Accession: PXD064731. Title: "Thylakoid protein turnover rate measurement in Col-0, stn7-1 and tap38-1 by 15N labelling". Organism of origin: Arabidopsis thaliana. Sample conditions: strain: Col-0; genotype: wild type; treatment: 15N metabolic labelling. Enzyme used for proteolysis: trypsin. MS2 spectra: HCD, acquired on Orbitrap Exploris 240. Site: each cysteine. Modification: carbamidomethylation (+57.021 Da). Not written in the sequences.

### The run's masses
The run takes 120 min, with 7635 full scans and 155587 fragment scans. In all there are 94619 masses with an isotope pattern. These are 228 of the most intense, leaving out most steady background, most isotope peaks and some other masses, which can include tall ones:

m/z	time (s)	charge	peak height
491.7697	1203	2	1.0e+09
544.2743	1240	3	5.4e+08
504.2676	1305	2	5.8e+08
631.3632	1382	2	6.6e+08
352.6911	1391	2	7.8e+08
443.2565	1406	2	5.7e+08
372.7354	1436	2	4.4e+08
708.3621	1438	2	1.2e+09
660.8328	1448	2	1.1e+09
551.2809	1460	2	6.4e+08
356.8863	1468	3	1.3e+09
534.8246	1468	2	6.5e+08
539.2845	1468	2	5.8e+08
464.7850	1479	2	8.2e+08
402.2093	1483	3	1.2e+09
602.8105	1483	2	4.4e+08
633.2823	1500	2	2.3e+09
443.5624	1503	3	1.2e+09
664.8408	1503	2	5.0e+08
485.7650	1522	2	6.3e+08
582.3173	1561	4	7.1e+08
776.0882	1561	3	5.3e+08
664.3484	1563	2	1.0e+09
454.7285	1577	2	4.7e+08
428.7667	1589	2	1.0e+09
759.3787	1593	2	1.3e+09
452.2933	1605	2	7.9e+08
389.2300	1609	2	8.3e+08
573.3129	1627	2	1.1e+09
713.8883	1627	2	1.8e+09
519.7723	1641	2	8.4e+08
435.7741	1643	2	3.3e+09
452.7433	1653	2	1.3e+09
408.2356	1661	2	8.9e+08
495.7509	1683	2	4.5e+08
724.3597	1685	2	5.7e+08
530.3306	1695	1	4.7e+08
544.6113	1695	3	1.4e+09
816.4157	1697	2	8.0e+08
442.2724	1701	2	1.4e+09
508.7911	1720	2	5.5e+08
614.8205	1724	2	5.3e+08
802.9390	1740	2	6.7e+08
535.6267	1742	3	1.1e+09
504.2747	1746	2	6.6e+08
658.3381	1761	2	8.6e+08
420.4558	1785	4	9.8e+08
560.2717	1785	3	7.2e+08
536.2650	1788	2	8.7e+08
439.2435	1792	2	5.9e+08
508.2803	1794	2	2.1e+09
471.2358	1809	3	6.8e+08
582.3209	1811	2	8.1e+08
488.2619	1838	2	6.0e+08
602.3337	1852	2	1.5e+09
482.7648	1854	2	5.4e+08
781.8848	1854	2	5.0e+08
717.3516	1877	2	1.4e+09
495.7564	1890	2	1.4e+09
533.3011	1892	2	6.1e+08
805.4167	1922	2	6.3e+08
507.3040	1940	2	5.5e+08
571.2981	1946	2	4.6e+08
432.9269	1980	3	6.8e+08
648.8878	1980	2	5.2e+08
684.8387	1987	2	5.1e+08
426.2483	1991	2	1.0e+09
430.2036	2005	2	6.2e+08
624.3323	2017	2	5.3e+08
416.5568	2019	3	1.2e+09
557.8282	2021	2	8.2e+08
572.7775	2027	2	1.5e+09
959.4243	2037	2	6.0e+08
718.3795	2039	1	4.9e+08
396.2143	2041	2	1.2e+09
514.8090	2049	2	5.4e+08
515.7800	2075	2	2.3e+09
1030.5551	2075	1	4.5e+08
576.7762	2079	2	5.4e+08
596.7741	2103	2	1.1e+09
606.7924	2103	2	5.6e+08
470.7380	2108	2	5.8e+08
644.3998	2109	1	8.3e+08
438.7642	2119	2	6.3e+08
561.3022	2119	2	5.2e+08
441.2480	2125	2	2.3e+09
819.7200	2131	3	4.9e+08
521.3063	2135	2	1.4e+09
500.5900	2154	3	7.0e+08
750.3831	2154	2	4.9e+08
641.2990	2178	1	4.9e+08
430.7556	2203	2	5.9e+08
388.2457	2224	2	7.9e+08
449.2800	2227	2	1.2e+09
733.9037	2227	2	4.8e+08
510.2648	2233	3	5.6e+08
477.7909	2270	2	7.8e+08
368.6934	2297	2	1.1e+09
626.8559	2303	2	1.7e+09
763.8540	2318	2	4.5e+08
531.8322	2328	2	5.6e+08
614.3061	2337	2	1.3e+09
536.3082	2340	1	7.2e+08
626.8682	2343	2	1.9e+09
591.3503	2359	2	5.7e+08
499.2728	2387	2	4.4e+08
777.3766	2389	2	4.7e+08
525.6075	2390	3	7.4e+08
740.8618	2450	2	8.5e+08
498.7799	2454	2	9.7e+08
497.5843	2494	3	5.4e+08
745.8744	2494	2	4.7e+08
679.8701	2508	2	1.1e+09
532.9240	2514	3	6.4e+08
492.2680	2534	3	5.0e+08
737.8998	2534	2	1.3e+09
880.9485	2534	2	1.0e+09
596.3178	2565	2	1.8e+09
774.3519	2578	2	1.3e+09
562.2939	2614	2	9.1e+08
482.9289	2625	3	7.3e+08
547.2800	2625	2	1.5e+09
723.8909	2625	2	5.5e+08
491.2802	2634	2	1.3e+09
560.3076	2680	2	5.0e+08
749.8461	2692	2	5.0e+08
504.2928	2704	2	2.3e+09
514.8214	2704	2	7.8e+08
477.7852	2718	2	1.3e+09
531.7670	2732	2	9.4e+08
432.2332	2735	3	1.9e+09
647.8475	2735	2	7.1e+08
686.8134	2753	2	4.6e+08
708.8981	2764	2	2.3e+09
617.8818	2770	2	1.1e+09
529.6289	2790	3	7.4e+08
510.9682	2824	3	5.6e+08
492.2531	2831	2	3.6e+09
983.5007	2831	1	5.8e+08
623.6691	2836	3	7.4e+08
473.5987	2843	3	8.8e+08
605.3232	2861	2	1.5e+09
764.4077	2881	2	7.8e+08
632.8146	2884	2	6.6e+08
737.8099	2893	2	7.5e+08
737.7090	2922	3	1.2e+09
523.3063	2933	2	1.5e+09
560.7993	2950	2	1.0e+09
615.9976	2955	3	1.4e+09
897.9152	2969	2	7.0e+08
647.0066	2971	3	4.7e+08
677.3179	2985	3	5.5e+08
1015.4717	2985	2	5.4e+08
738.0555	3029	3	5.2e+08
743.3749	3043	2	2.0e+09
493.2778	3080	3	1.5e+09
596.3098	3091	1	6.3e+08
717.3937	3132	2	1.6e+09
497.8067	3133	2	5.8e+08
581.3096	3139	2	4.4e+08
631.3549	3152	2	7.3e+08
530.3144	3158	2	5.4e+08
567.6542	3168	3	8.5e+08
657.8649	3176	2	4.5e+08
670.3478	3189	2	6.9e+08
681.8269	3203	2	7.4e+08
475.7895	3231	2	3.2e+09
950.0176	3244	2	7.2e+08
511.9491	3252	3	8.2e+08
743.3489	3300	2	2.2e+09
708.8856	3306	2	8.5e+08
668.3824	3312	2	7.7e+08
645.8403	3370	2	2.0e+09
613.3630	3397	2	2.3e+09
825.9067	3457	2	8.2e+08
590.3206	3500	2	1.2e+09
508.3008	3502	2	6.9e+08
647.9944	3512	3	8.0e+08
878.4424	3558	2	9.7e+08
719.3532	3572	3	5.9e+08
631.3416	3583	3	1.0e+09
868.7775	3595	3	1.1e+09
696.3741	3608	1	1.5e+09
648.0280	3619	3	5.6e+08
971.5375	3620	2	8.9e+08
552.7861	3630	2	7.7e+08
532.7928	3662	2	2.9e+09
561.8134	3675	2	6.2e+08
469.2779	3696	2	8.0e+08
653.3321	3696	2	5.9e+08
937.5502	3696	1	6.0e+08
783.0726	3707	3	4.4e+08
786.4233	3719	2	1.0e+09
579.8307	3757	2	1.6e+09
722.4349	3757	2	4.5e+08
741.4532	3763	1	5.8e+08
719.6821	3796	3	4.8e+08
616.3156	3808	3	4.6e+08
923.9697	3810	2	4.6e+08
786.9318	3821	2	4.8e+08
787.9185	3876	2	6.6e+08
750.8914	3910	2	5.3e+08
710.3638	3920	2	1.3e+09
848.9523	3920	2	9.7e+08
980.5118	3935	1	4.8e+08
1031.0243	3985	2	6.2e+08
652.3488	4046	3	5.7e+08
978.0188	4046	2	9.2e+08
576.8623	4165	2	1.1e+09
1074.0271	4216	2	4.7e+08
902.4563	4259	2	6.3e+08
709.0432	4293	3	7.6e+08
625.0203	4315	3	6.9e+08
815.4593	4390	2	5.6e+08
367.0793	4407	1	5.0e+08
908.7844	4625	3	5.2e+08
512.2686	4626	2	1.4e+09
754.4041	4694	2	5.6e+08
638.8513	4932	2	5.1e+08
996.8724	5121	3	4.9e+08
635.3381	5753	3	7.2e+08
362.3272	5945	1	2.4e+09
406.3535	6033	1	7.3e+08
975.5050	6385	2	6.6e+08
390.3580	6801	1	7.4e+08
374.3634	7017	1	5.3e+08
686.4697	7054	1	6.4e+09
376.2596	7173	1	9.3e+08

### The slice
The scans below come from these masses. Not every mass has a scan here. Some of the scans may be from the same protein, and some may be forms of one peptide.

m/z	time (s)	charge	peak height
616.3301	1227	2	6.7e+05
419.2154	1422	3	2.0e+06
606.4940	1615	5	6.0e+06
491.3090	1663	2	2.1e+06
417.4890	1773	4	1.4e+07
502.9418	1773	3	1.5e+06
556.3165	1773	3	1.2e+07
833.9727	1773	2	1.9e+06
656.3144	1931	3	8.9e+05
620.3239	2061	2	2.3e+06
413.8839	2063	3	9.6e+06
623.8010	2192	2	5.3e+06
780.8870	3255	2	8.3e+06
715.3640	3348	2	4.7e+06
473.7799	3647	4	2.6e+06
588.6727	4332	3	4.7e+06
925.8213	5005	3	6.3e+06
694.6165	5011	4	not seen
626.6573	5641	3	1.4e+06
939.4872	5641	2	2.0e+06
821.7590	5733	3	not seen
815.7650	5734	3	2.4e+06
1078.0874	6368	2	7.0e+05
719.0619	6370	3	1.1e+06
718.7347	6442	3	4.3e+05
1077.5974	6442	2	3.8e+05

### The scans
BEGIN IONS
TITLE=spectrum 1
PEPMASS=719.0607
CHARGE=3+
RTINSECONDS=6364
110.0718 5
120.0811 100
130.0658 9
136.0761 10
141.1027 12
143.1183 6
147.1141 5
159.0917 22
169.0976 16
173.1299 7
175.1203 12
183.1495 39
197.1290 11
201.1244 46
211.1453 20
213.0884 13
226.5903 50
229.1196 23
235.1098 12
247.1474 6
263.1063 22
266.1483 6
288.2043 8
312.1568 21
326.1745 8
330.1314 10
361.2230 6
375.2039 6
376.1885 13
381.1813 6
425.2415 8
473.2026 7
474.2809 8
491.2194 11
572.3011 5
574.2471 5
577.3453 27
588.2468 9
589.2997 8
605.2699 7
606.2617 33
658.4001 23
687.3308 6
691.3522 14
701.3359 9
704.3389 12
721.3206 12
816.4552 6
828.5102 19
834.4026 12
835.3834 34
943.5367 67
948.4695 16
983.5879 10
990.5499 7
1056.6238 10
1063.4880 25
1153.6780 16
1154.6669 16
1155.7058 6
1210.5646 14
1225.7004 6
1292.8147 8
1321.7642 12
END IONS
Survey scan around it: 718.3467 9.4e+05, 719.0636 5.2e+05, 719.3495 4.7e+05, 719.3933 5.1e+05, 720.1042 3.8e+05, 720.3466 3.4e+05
Putative IDs:
1. FDFPDVLPAPLN(+0.98)GIWAILR (prob. 0.99)
From: 15-cis-phytoene desaturase, chloroplastic/chromoplastic (PDS, Q07356)
Fragment matches:
175.1203	y1
288.2043	y2
658.4001	y5
828.5102	y7
943.5367	y8
1056.6238	y9
1153.6780	y10
577.3453	y10^2
1321.7642	y12
263.1063	b2
721.3206	b6
834.4026	b7
816.4552	y15-NH3^2
235.1098	a2
266.1483	internal PAP
312.1568	internal PDV
326.1745	internal PLN(+0.98)
425.2415	internal PDVL
120.0811	Imm-F
159.0917	Imm-W

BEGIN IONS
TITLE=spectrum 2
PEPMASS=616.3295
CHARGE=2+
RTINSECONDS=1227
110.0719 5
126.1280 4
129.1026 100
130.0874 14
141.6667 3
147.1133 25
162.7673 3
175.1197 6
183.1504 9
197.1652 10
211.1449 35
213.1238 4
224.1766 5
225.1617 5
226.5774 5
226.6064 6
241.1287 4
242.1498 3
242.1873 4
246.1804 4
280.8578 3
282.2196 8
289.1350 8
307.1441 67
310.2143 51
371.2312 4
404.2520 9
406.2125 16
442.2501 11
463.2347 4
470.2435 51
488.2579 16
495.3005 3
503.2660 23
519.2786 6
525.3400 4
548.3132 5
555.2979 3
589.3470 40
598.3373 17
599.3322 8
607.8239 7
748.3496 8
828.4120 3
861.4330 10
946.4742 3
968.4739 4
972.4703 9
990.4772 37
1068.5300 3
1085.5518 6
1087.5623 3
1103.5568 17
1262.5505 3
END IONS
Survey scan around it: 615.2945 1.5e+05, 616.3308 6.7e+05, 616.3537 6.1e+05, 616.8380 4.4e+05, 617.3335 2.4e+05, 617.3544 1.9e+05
Putative IDs:
1. KIELNDDGTVK (prob. 0.99)
From: 15-cis-phytoene desaturase, chloroplastic/chromoplastic (PDS, Q07356)
Fragment matches:
147.1133	y1
246.1804	y2
404.2520	y4
519.2786	y5
748.3496	y7
861.4330	y8
990.4772	y9
1103.5568	y10
242.1873	b2
371.2312	b3
828.4120	b7
1085.5518	b10
129.1026	y1-H2O
130.0874	y1-NH3
972.4703	y9-H2O
224.1766	b2-H2O
225.1617	b2-NH3
968.4739	b9-H2O
1068.5300	b10-NH3
607.8239	p-NH3^2

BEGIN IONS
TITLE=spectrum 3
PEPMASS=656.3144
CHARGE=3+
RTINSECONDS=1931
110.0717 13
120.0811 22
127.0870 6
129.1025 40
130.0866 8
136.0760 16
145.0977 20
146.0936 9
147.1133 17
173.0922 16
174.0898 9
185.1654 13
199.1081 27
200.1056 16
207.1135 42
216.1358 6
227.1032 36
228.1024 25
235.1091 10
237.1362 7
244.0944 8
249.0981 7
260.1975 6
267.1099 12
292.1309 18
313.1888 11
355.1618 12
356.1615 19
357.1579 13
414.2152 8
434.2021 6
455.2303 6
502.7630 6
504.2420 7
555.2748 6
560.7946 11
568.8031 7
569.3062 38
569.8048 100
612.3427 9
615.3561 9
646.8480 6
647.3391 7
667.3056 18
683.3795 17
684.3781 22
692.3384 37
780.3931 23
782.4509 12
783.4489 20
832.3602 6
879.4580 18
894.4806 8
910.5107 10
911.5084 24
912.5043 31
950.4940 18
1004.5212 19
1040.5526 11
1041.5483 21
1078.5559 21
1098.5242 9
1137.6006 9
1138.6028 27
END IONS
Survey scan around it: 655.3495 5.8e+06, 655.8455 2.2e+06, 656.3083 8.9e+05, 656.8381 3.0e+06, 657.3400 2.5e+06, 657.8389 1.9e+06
Putative IDs:
1. EHSM(+15.99)IFAMPSKPGEFSR (prob. 0.75)
2. EHSMIFAM(+15.99)PSKPGEFSR (prob. 0.15)
The fragments leave the site open.
From: 15-cis-phytoene desaturase, chloroplastic/chromoplastic (PDS, Q07356)
Fragment matches (best match):
692.3384	y6
1004.5212	y9
502.7630	y9^2
267.1099	b2
249.0981	b2-H2O
110.0717	Imm-H
120.0811	Imm-F
Likely interfering peptide: SFGAAVIYNNEK [z=2] - y1 147.1133, b2 235.1091, b3 292.1309, b5 434.2021, y4 504.2420, y5 667.3056, y6 780.3931, y7 879.4580, y8 950.4940, y10 1078.5559

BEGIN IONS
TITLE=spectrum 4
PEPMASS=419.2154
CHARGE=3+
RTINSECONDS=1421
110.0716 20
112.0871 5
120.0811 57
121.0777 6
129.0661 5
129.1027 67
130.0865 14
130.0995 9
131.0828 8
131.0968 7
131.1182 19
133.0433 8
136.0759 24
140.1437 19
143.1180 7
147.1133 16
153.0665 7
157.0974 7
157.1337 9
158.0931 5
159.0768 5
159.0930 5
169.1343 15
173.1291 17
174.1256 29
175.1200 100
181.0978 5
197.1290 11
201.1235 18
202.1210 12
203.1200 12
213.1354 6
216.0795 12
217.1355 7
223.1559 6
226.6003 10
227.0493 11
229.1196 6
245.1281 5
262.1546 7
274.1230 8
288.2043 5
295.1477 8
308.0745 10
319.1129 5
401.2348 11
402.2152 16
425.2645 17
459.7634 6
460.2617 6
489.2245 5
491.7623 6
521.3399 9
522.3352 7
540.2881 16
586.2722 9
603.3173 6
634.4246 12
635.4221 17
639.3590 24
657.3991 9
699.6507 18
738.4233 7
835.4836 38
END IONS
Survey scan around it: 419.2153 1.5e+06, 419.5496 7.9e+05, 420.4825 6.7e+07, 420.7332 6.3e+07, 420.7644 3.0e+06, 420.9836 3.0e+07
Putative IDs:
1. LCM(+15.99)PVVDHIR (prob. 0.99)
From: 15-cis-phytoene desaturase, chloroplastic/chromoplastic (PDS, Q07356)
Fragment matches:
175.1200	y1
288.2043	y2
425.2645	y3
213.1354	y3^2
540.2881	y4
639.3590	y5
738.4233	y6
835.4836	y7
491.7623	y8^2
274.1230	b2
158.0931	y1-NH3
459.7634	y8-CH4SO^2
110.0716	Imm-H
112.0871	Imm-R-NH3
133.0433	Imm-C(cam)
460.2617	y8-CH4SO^2 13C

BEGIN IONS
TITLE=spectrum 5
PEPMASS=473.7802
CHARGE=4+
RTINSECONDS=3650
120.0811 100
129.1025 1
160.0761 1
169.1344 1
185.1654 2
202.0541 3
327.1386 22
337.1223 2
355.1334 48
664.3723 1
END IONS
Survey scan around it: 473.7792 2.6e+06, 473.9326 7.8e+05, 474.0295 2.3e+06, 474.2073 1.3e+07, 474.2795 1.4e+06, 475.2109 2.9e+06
Putative IDs:
1. LVGVPVINVHIWFDRK (prob. 0.60)
2. another sequence or form (prob. 0.40)
From: 15-cis-phytoene desaturase, chloroplastic/chromoplastic (PDS, Q07356), if the peptide is right
Fragment matches:
664.3723	y10^2
129.1025	y1-H2O
185.1654	a2
120.0811	Imm-F

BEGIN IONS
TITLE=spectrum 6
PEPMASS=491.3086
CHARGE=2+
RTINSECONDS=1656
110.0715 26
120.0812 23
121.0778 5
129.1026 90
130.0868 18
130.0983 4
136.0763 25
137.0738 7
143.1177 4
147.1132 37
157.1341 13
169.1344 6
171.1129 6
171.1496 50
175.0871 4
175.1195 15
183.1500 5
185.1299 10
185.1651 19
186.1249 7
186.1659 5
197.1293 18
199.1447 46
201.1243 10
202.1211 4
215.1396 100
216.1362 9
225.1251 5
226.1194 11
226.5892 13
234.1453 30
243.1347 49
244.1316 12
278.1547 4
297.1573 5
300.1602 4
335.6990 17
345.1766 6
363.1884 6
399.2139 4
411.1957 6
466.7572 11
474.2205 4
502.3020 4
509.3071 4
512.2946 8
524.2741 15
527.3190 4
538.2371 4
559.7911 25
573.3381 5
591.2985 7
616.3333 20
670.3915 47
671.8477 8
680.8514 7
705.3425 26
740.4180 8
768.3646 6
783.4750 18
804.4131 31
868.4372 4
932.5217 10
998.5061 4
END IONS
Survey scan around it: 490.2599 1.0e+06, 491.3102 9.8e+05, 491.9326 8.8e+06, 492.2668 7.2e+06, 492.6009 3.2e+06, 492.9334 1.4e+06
Putative IDs:
1. VVLPANQLK (prob. 0.99)
From: GEM-like protein 1 (FIP1, Q9SE96)
Fragment matches:
147.1132	y1
502.3020	y4
573.3381	y5
670.3915	y6
335.6990	y6^2
783.4750	y7
199.1447	b2
129.1026	y1-H2O
130.0868	y1-NH3
171.1496	a2
Likely interfering peptide: LELADKVNVEESK [z=3] - y2 234.1453, b2 243.1347, y3 363.1884, y5 591.2985, y6 705.3425, y7 804.4131

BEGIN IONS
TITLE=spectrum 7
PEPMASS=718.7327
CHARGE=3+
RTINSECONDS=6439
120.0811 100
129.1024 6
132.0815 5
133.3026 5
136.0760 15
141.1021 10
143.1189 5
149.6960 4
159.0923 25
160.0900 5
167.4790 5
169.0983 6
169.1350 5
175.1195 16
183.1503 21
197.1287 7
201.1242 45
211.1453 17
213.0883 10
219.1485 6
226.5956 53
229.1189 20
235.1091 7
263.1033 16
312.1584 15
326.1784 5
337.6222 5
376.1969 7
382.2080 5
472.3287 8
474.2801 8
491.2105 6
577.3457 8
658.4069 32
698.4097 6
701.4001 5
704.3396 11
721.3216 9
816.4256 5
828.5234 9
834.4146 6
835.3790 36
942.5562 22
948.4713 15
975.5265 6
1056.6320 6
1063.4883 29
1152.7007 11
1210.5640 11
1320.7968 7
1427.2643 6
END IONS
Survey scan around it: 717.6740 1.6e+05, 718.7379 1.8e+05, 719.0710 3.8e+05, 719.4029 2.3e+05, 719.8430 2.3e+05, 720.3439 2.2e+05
Relative to scan 1, the neutral mass is about 0.98 Da lighter. Recurring here: that scan's b2, b6, b7, y1, y5 and y7. Moved by the same mass: scan 1's y8 to 942.5562, y10 to 1152.7007, y12 to 1320.7968.
Putative IDs:
1. FDFPDVLPAPLNGIWAILR (prob. 0.99)
From: 15-cis-phytoene desaturase, chloroplastic/chromoplastic (PDS, Q07356)
Fragment matches:
175.1195	y1
472.3287	y4
658.4069	y5
828.5234	y7
942.5562	y8
1152.7007	y10
1320.7968	y12
263.1033	b2
721.3216	b6
834.4146	b7
235.1091	a2
312.1584	internal PDV
382.2080	internal PLNG
120.0811	Imm-F
159.0923	Imm-W

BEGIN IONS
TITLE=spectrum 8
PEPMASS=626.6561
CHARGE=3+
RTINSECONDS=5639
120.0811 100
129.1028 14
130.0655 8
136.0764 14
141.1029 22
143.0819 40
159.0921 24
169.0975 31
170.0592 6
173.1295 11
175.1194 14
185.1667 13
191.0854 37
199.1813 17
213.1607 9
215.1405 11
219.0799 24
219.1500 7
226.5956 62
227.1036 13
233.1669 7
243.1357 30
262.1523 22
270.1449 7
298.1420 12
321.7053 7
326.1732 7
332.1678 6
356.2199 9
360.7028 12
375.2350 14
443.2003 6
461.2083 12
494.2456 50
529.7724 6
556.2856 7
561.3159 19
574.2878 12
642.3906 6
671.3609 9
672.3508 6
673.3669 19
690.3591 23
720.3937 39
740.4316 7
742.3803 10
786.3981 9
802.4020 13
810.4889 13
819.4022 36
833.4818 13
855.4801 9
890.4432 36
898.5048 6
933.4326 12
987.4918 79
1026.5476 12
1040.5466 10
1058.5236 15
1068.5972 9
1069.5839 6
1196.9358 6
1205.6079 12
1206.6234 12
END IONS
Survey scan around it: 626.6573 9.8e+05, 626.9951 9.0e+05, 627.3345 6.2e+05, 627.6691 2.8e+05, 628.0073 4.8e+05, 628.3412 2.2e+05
Putative IDs:
1. SMLELVFAPAEEWISR (prob. 0.99)
From: 15-cis-phytoene desaturase, chloroplastic/chromoplastic (PDS, Q07356)
Fragment matches:
175.1194	y1
262.1523	y2
375.2350	y3
561.3159	y4
690.3591	y5
819.4022	y6
890.4432	y7
987.4918	y8
494.2456	y8^2
1058.5236	y9
529.7724	y9^2
1205.6079	y10
219.0799	b2
332.1678	b3
461.2083	b4
574.2878	b5
673.3669	b6
672.3508	y5-H2O
443.2003	b4-H2O
556.2856	b5-H2O
191.0854	a2
141.1029	internal AP-CO
169.0975	internal AP
185.1667	internal LV-CO
213.1607	internal LV
215.1405	internal LE-CO
243.1357	internal LE
298.1420	internal PAE
356.2199	internal LEL
120.0811	Imm-F
159.0921	Imm-W

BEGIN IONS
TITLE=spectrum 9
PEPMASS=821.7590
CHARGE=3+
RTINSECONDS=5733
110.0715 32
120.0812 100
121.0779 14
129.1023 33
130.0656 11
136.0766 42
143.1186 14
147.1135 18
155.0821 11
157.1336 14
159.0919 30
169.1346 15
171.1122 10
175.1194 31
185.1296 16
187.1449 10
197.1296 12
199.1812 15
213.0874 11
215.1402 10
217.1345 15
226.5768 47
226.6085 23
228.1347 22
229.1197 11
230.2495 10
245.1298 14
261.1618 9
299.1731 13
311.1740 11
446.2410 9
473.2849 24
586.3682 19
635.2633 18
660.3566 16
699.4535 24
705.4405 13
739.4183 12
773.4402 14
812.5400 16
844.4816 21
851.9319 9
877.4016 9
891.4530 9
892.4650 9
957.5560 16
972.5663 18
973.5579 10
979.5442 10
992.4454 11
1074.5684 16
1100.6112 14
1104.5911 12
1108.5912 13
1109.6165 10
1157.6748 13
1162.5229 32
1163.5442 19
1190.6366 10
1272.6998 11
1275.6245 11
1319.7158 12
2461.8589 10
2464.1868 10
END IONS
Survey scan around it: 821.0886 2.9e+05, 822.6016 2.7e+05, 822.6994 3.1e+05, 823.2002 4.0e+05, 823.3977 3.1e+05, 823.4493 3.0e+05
Putative IDs:
1. ALNFIN(+0.98)PDELSM(+15.99)QCILIALNR as its M+1 isotope (prob. 0.45)
2. ALNFINPDELSM(+15.99)QCILIALNR as its M+2 isotope (prob. 0.40)
Deamidation and a 13C precursor both add about 1 Da.
From: 15-cis-phytoene desaturase, chloroplastic/chromoplastic (PDS, Q07356)
Fragment matches (best match):
175.1194	y1
473.2849	y4
586.3682	y5
699.4535	y6
812.5400	y7
972.5663	y8
185.1296	b2
299.1731	b3
446.2410	b4
157.1336	a2
120.0812	Imm-F

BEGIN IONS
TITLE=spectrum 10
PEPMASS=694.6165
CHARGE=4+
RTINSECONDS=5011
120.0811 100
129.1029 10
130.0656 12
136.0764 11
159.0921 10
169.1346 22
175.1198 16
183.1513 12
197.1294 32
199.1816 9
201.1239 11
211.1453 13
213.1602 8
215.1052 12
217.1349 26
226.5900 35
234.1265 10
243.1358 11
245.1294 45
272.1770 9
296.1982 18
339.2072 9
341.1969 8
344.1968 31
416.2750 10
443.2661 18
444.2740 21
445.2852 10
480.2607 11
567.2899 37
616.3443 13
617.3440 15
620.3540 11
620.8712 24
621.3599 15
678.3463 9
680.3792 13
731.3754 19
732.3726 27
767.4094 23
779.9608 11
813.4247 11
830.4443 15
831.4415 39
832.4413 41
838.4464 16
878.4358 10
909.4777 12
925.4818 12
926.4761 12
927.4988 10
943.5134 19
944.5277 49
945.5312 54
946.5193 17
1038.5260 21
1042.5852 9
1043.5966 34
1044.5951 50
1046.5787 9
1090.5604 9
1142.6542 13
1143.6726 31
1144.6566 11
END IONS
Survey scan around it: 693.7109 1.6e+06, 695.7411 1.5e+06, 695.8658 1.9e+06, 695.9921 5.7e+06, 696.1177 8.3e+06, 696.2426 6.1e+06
Putative IDs:
1. VDIPRPELENTVNFLEAASLSASFR (prob. 0.90)
From: 15-cis-phytoene desaturase, chloroplastic/chromoplastic (PDS, Q07356)
Fragment matches:
175.1198	y1
480.2607	y4
567.2899	y5
680.3792	y6
767.4094	y7
838.4464	y8
909.4777	y9
1038.5260	y10
215.1052	b2
925.4818	b16-NH3^2
120.0811	Imm-F

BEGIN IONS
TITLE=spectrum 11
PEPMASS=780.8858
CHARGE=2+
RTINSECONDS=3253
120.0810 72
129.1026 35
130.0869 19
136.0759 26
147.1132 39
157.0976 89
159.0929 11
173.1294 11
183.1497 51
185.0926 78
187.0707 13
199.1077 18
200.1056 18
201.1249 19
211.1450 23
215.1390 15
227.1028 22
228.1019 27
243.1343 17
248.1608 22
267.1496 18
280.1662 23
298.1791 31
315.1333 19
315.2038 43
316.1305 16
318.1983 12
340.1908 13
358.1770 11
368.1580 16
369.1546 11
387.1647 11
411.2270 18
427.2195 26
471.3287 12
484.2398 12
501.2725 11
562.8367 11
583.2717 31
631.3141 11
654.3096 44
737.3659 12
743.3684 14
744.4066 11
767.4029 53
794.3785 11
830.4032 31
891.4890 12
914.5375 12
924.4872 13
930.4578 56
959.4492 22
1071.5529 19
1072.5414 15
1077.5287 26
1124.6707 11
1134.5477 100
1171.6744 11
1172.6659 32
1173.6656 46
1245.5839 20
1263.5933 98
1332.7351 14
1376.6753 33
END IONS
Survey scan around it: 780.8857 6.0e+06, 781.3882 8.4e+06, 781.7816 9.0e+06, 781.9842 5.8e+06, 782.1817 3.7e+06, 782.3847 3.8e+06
Putative IDs:
1. SPIEGFYLAGDYTK (prob. 0.99)
From: 15-cis-phytoene desaturase, chloroplastic/chromoplastic (PDS, Q07356)
Fragment matches:
147.1132	y1
248.1608	y2
411.2270	y3
583.2717	y5
654.3096	y6
767.4029	y7
930.4578	y8
1077.5287	y9
1134.5477	y10
1263.5933	y11
1376.6753	y12
737.3659	y13^2
185.0926	b2
298.1791	b3
427.2195	b4
484.2398	b5
631.3141	b6
794.3785	b7
129.1026	y1-H2O
130.0869	y1-NH3
1245.5839	y11-H2O
280.1662	b3-H2O
157.0976	a2
183.1497	internal PI-CO
187.0707	internal EG
211.1450	internal PI
215.1390	internal IE-CO
243.1343	internal IE
120.0810	Imm-F
136.0759	Imm-Y

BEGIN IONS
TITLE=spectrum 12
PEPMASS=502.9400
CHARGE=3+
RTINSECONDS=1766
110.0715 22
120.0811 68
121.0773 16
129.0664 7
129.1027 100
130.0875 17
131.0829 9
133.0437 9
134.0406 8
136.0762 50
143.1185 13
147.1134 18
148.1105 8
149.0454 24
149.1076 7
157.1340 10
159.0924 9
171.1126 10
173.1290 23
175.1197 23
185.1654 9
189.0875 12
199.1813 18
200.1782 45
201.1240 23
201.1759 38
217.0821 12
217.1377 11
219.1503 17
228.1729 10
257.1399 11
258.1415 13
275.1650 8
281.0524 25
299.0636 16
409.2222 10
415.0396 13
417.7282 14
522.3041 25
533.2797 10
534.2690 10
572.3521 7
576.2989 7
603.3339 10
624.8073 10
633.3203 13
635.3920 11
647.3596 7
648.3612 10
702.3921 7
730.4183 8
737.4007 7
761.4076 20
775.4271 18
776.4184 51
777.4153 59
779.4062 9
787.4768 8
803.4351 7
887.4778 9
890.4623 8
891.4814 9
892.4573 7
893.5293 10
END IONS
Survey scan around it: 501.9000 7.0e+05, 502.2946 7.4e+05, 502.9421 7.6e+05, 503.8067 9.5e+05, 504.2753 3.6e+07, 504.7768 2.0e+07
Putative IDs:
1. LKNTYDHLLFSR (prob. 0.99)
From: 15-cis-phytoene desaturase, chloroplastic/chromoplastic (PDS, Q07356)
Fragment matches:
175.1197	y1
409.2222	y3
522.3041	y4
635.3920	y5
887.4778	y7
576.2989	y9^2
633.3203	y10^2
624.8073	y10-NH3^2
110.0715	Imm-H
120.0811	Imm-F
136.0762	Imm-Y

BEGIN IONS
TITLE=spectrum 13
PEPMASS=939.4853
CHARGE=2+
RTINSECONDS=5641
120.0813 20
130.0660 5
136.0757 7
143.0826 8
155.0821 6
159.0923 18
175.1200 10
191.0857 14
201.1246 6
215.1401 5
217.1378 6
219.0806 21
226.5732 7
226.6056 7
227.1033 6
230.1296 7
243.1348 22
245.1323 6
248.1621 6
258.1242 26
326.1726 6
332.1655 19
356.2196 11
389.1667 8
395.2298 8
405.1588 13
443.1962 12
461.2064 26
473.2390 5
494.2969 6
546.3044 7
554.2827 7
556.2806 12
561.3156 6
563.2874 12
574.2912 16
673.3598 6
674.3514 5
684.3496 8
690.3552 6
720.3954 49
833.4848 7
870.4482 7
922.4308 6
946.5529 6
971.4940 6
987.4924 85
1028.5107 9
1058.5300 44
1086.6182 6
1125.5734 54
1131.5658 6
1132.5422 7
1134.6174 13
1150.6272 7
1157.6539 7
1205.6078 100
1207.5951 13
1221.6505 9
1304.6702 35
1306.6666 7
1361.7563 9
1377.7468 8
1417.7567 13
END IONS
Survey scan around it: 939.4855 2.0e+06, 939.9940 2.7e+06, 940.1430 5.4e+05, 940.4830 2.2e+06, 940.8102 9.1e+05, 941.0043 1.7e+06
Same neutral mass as scan 8, in a different charge state and at about the same time. The peaks in common include scan 8's b5, b6, y1, y4, y5, y8, y9 and y10.
Putative IDs:
1. SMLELVFAPAEEWISR (prob. 0.99)
From: 15-cis-phytoene desaturase, chloroplastic/chromoplastic (PDS, Q07356)
Fragment matches:
175.1200	y1
561.3156	y4
690.3552	y5
987.4924	y8
1058.5300	y9
1205.6078	y10
1304.6702	y11
1417.7567	y12
219.0806	b2
332.1655	b3
461.2064	b4
574.2912	b5
673.3598	b6
443.1962	b4-H2O
556.2806	b5-H2O
191.0857	a2
201.1246	internal IS
215.1401	internal LE-CO
217.1378	internal ML-CO
243.1348	internal LE
245.1323	internal ML
356.2196	internal LEL
120.0813	Imm-F
159.0923	Imm-W

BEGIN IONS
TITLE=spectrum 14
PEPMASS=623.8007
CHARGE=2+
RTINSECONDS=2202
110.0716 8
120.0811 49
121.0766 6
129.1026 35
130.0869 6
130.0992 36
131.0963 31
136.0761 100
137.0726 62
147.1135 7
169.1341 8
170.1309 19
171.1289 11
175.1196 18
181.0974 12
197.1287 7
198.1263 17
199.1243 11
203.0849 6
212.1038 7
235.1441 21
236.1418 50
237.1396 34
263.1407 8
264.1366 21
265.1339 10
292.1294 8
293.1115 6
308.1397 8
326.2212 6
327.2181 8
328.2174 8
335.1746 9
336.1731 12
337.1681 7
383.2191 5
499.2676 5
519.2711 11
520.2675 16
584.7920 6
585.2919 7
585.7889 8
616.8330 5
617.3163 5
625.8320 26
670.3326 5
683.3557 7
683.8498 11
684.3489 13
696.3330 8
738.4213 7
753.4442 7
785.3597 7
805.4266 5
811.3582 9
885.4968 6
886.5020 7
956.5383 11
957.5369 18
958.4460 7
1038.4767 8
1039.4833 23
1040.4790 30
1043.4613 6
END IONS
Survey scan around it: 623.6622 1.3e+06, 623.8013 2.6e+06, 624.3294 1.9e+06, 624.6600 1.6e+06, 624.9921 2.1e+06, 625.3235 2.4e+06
Putative IDs:
1. MAFLDGNPPER (prob. 0.90)
From: 15-cis-phytoene desaturase, chloroplastic/chromoplastic (PDS, Q07356)
Fragment matches:
175.1196	y1
335.1746	y6^2
203.0849	b2
120.0811	Imm-F

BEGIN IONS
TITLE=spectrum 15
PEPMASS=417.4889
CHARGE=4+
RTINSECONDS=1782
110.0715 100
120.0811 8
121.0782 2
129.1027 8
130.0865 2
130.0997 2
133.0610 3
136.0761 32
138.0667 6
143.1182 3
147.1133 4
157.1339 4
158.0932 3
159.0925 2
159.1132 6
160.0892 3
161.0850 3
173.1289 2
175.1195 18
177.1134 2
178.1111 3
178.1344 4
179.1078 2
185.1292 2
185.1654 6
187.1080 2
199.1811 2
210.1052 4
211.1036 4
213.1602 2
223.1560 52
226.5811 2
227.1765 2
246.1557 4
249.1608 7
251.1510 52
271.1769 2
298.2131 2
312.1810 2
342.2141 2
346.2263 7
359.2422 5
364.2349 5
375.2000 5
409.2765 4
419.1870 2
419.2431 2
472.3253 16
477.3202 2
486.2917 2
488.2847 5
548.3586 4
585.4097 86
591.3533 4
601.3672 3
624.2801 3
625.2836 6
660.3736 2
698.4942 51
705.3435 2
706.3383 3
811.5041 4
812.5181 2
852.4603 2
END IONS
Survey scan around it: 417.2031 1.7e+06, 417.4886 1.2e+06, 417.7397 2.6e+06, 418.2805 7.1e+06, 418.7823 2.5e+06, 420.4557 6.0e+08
Putative IDs:
1. YLADAGHKPLLLEAR (prob. 0.99)
From: 15-cis-phytoene desaturase, chloroplastic/chromoplastic (PDS, Q07356)
Fragment matches:
175.1195	y1
246.1557	y2
375.2000	y3
488.2847	y4
601.3672	y5
811.5041	y7
660.3736	y12^2
158.0932	y1-NH3
249.1608	a2
110.0715	Imm-H
136.0761	Imm-Y
Likely interfering peptide: HLLLAIR [z=2] - b2 251.1510, y3 359.2422, b3 364.2349, y4 472.3253, b4 477.3202, b5 548.3586, y5 585.4097, y6 698.4942

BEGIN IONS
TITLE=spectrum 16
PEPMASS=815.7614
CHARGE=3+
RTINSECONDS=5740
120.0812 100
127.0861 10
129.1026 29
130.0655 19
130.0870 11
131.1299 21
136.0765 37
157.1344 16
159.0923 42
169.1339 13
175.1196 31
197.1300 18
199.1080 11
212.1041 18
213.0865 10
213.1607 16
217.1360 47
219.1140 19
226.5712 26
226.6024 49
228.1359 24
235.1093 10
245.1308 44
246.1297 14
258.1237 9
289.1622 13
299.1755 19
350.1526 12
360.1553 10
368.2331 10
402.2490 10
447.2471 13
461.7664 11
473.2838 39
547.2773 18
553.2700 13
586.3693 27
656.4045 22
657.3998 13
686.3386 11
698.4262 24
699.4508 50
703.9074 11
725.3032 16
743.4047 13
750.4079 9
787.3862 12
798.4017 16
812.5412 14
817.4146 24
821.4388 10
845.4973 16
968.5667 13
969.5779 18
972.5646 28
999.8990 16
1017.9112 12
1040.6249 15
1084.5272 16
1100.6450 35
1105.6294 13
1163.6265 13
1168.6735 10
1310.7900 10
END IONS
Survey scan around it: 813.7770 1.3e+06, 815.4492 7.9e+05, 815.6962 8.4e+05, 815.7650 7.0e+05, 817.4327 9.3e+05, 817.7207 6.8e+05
Putative IDs:
1. ALNFINPDELSMQCILIALNR (prob. 0.99)
From: 15-cis-phytoene desaturase, chloroplastic/chromoplastic (PDS, Q07356)
Fragment matches:
175.1196	y1
289.1622	y2
402.2490	y3
473.2838	y4
586.3693	y5
699.4508	y6
812.5412	y7
972.5646	y8
1100.6450	y9
299.1755	b3
157.1344	a2
120.0812	Imm-F

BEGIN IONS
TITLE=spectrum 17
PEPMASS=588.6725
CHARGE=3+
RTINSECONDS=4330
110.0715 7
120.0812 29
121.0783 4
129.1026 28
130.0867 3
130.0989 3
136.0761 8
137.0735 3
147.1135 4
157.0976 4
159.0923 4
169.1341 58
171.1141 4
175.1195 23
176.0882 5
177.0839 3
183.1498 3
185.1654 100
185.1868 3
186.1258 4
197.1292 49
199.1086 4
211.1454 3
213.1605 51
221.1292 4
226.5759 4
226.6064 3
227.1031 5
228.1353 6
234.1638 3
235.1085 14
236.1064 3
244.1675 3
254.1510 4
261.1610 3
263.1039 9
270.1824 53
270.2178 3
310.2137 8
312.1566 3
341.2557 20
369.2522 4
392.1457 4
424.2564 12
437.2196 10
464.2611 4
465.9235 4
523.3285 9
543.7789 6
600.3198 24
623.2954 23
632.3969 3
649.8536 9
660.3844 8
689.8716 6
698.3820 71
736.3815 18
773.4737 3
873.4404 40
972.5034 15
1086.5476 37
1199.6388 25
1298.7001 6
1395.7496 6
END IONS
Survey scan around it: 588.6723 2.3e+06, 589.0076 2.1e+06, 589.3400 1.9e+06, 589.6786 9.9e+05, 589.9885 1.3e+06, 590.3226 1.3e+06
Putative IDs:
1. LVGVPVINVHIWFDR (prob. 0.99)
From: 15-cis-phytoene desaturase, chloroplastic/chromoplastic (PDS, Q07356)
Fragment matches:
175.1195	y1
437.2196	y3
623.2954	y4
312.1566	y4^2
736.3815	y5
873.4404	y6
972.5034	y7
1086.5476	y8
543.7789	y8^2
1199.6388	y9
600.3198	y9^2
1298.7001	y10
649.8536	y10^2
1395.7496	y11
698.3820	y11^2
213.1605	b2
270.1824	b3
369.2522	b4
689.8716	y11-NH3^2
185.1654	a2
341.2557	a4
129.1026	internal VG-CO
157.0976	internal VG
169.1341	internal VP-CO
197.1292	internal VP
228.1353	internal IN
235.1085	internal FD-CO
254.1510	internal GVP
263.1039	internal FD
310.2137	internal PVI
424.2564	internal PVIN
464.2611	internal INVH
523.3285	internal PVINV
660.3844	internal PVINVH
110.0715	Imm-H
120.0812	Imm-F
159.0923	Imm-W

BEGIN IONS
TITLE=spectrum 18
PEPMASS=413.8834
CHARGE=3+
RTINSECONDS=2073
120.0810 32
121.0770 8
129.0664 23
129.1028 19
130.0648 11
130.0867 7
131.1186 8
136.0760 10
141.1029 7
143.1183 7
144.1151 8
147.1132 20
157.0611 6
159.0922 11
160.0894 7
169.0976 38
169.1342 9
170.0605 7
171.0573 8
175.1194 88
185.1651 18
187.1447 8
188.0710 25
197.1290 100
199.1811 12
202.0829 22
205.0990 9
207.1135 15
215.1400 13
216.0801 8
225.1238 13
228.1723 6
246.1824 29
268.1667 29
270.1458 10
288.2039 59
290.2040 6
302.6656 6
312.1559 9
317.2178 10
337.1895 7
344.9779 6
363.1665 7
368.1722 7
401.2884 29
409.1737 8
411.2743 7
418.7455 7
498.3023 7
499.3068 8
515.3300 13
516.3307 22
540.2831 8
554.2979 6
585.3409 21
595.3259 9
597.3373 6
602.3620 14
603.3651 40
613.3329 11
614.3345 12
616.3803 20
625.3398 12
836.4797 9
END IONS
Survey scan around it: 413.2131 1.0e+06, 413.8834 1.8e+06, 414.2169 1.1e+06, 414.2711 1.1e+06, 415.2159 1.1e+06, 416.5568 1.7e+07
Compared with scan 4, this peptide measures about 16.00 Da lighter. Shared peaks include that scan's y1, y2 and y4.
Putative IDs:
1. LCMPVVDHIR (prob. 0.90)
From: 15-cis-phytoene desaturase, chloroplastic/chromoplastic (PDS, Q07356)
Fragment matches:
175.1194	y1
288.2039	y2
540.2831	y4

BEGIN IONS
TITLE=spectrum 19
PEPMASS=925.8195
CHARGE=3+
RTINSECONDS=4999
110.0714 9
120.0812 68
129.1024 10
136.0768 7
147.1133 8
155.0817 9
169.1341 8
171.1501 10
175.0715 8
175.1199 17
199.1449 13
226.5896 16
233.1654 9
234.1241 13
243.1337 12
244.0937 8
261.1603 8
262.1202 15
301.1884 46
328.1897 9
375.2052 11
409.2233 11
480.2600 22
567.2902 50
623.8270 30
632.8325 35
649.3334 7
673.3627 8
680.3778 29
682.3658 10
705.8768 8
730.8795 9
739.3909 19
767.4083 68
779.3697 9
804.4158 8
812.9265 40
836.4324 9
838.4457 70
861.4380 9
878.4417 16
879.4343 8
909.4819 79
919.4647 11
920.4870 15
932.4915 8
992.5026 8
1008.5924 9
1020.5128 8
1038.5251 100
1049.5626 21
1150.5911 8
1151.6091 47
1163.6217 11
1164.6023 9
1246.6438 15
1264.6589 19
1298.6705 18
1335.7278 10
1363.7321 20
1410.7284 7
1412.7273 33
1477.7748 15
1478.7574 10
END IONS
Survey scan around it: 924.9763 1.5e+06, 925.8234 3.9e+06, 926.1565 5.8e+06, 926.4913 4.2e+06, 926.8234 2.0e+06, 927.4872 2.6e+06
The same neutral mass as scan 10, in a different charge state and at about the same time. The peaks in common include that scan's y1, y4, y5, y6, y7, y8, y9 and y10.
Putative IDs:
1. VDIPRPELENTVNFLEAASLSASFR (prob. 0.99)
From: 15-cis-phytoene desaturase, chloroplastic/chromoplastic (PDS, Q07356)
Fragment matches:
175.1199	y1
409.2233	y3
480.2600	y4
567.2902	y5
680.3778	y6
767.4083	y7
838.4457	y8
909.4819	y9
1038.5251	y10
1151.6091	y11
1298.6705	y12
1412.7273	y13
328.1897	b3
1049.5626	b9
1163.6217	b10
1264.6589	b11
632.8325	b11^2
1363.7321	b12
682.3658	b12^2
1477.7748	b13
739.3909	b13^2
812.9265	b14^2
375.2052	y7-H2O^2
1020.5128	y10-H2O
919.4647	y17-H2O^2
1246.6438	b11-H2O
623.8270	b11-H2O^2
673.3627	b12-H2O^2
730.8795	b13-NH3^2
804.4158	b14-NH3^2
1335.7278	a12
233.1654	internal FL-CO
234.1241	internal NF-CO
243.1337	internal EL
244.0937	internal EN
261.1603	internal FL
262.1202	internal NF
120.0812	Imm-F

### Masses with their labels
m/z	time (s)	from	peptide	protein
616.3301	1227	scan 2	KIELNDDGTVK	PDS
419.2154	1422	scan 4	LCM(+15.99)PVVDHIR	PDS
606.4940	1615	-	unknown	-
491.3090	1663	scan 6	VVLPANQLK	FIP1
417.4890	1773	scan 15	YLADAGHKPLLLEAR	PDS
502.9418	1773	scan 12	LKNTYDHLLFSR	PDS
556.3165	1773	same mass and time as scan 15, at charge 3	YLADAGHKPLLLEAR	PDS
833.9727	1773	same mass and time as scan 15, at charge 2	YLADAGHKPLLLEAR	PDS
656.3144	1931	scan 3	EHSM(+15.99)IFAMPSKPGEFSR (site uncertain)	PDS
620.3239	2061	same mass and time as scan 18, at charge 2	LCMPVVDHIR	PDS
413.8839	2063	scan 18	LCMPVVDHIR	PDS
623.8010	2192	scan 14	MAFLDGNPPER	PDS
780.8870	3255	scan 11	SPIEGFYLAGDYTK	PDS
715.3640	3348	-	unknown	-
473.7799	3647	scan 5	LVGVPVINVHIWFDRK (uncertain)	PDS, if the peptide is right
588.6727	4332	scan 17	LVGVPVINVHIWFDR	PDS
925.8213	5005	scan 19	VDIPRPELENTVNFLEAASLSASFR	PDS
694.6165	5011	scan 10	VDIPRPELENTVNFLEAASLSASFR	PDS
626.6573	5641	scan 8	SMLELVFAPAEEWISR	PDS
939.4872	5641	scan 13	SMLELVFAPAEEWISR	PDS
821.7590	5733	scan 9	ALNFIN(+0.98)PDELSM(+15.99)QCILIALNR as its M+1 isotope (uncertain)	PDS
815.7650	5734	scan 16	ALNFINPDELSMQCILIALNR	PDS
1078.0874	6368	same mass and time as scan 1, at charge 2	FDFPDVLPAPLN(+0.98)GIWAILR	PDS
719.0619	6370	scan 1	FDFPDVLPAPLN(+0.98)GIWAILR	PDS
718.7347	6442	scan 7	FDFPDVLPAPLNGIWAILR	PDS
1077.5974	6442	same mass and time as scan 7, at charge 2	FDFPDVLPAPLNGIWAILR	PDS

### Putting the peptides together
- Scans 1, 2, 3, 4, 7, 8, 9, 10, 11, 12, 13, 14, 15, 16, 17, 18 and 19: 12 peptides of 15-cis-phytoene desaturase, chloroplastic/chromoplastic (PDS, Q07356). These scans cover residues 60-84, 110-124, 173-208, 268-288, 298-318, 332-342, 386-400, 402-413, 436-451 and 509-522 of its 566 residues. Scan 5 may belong here too.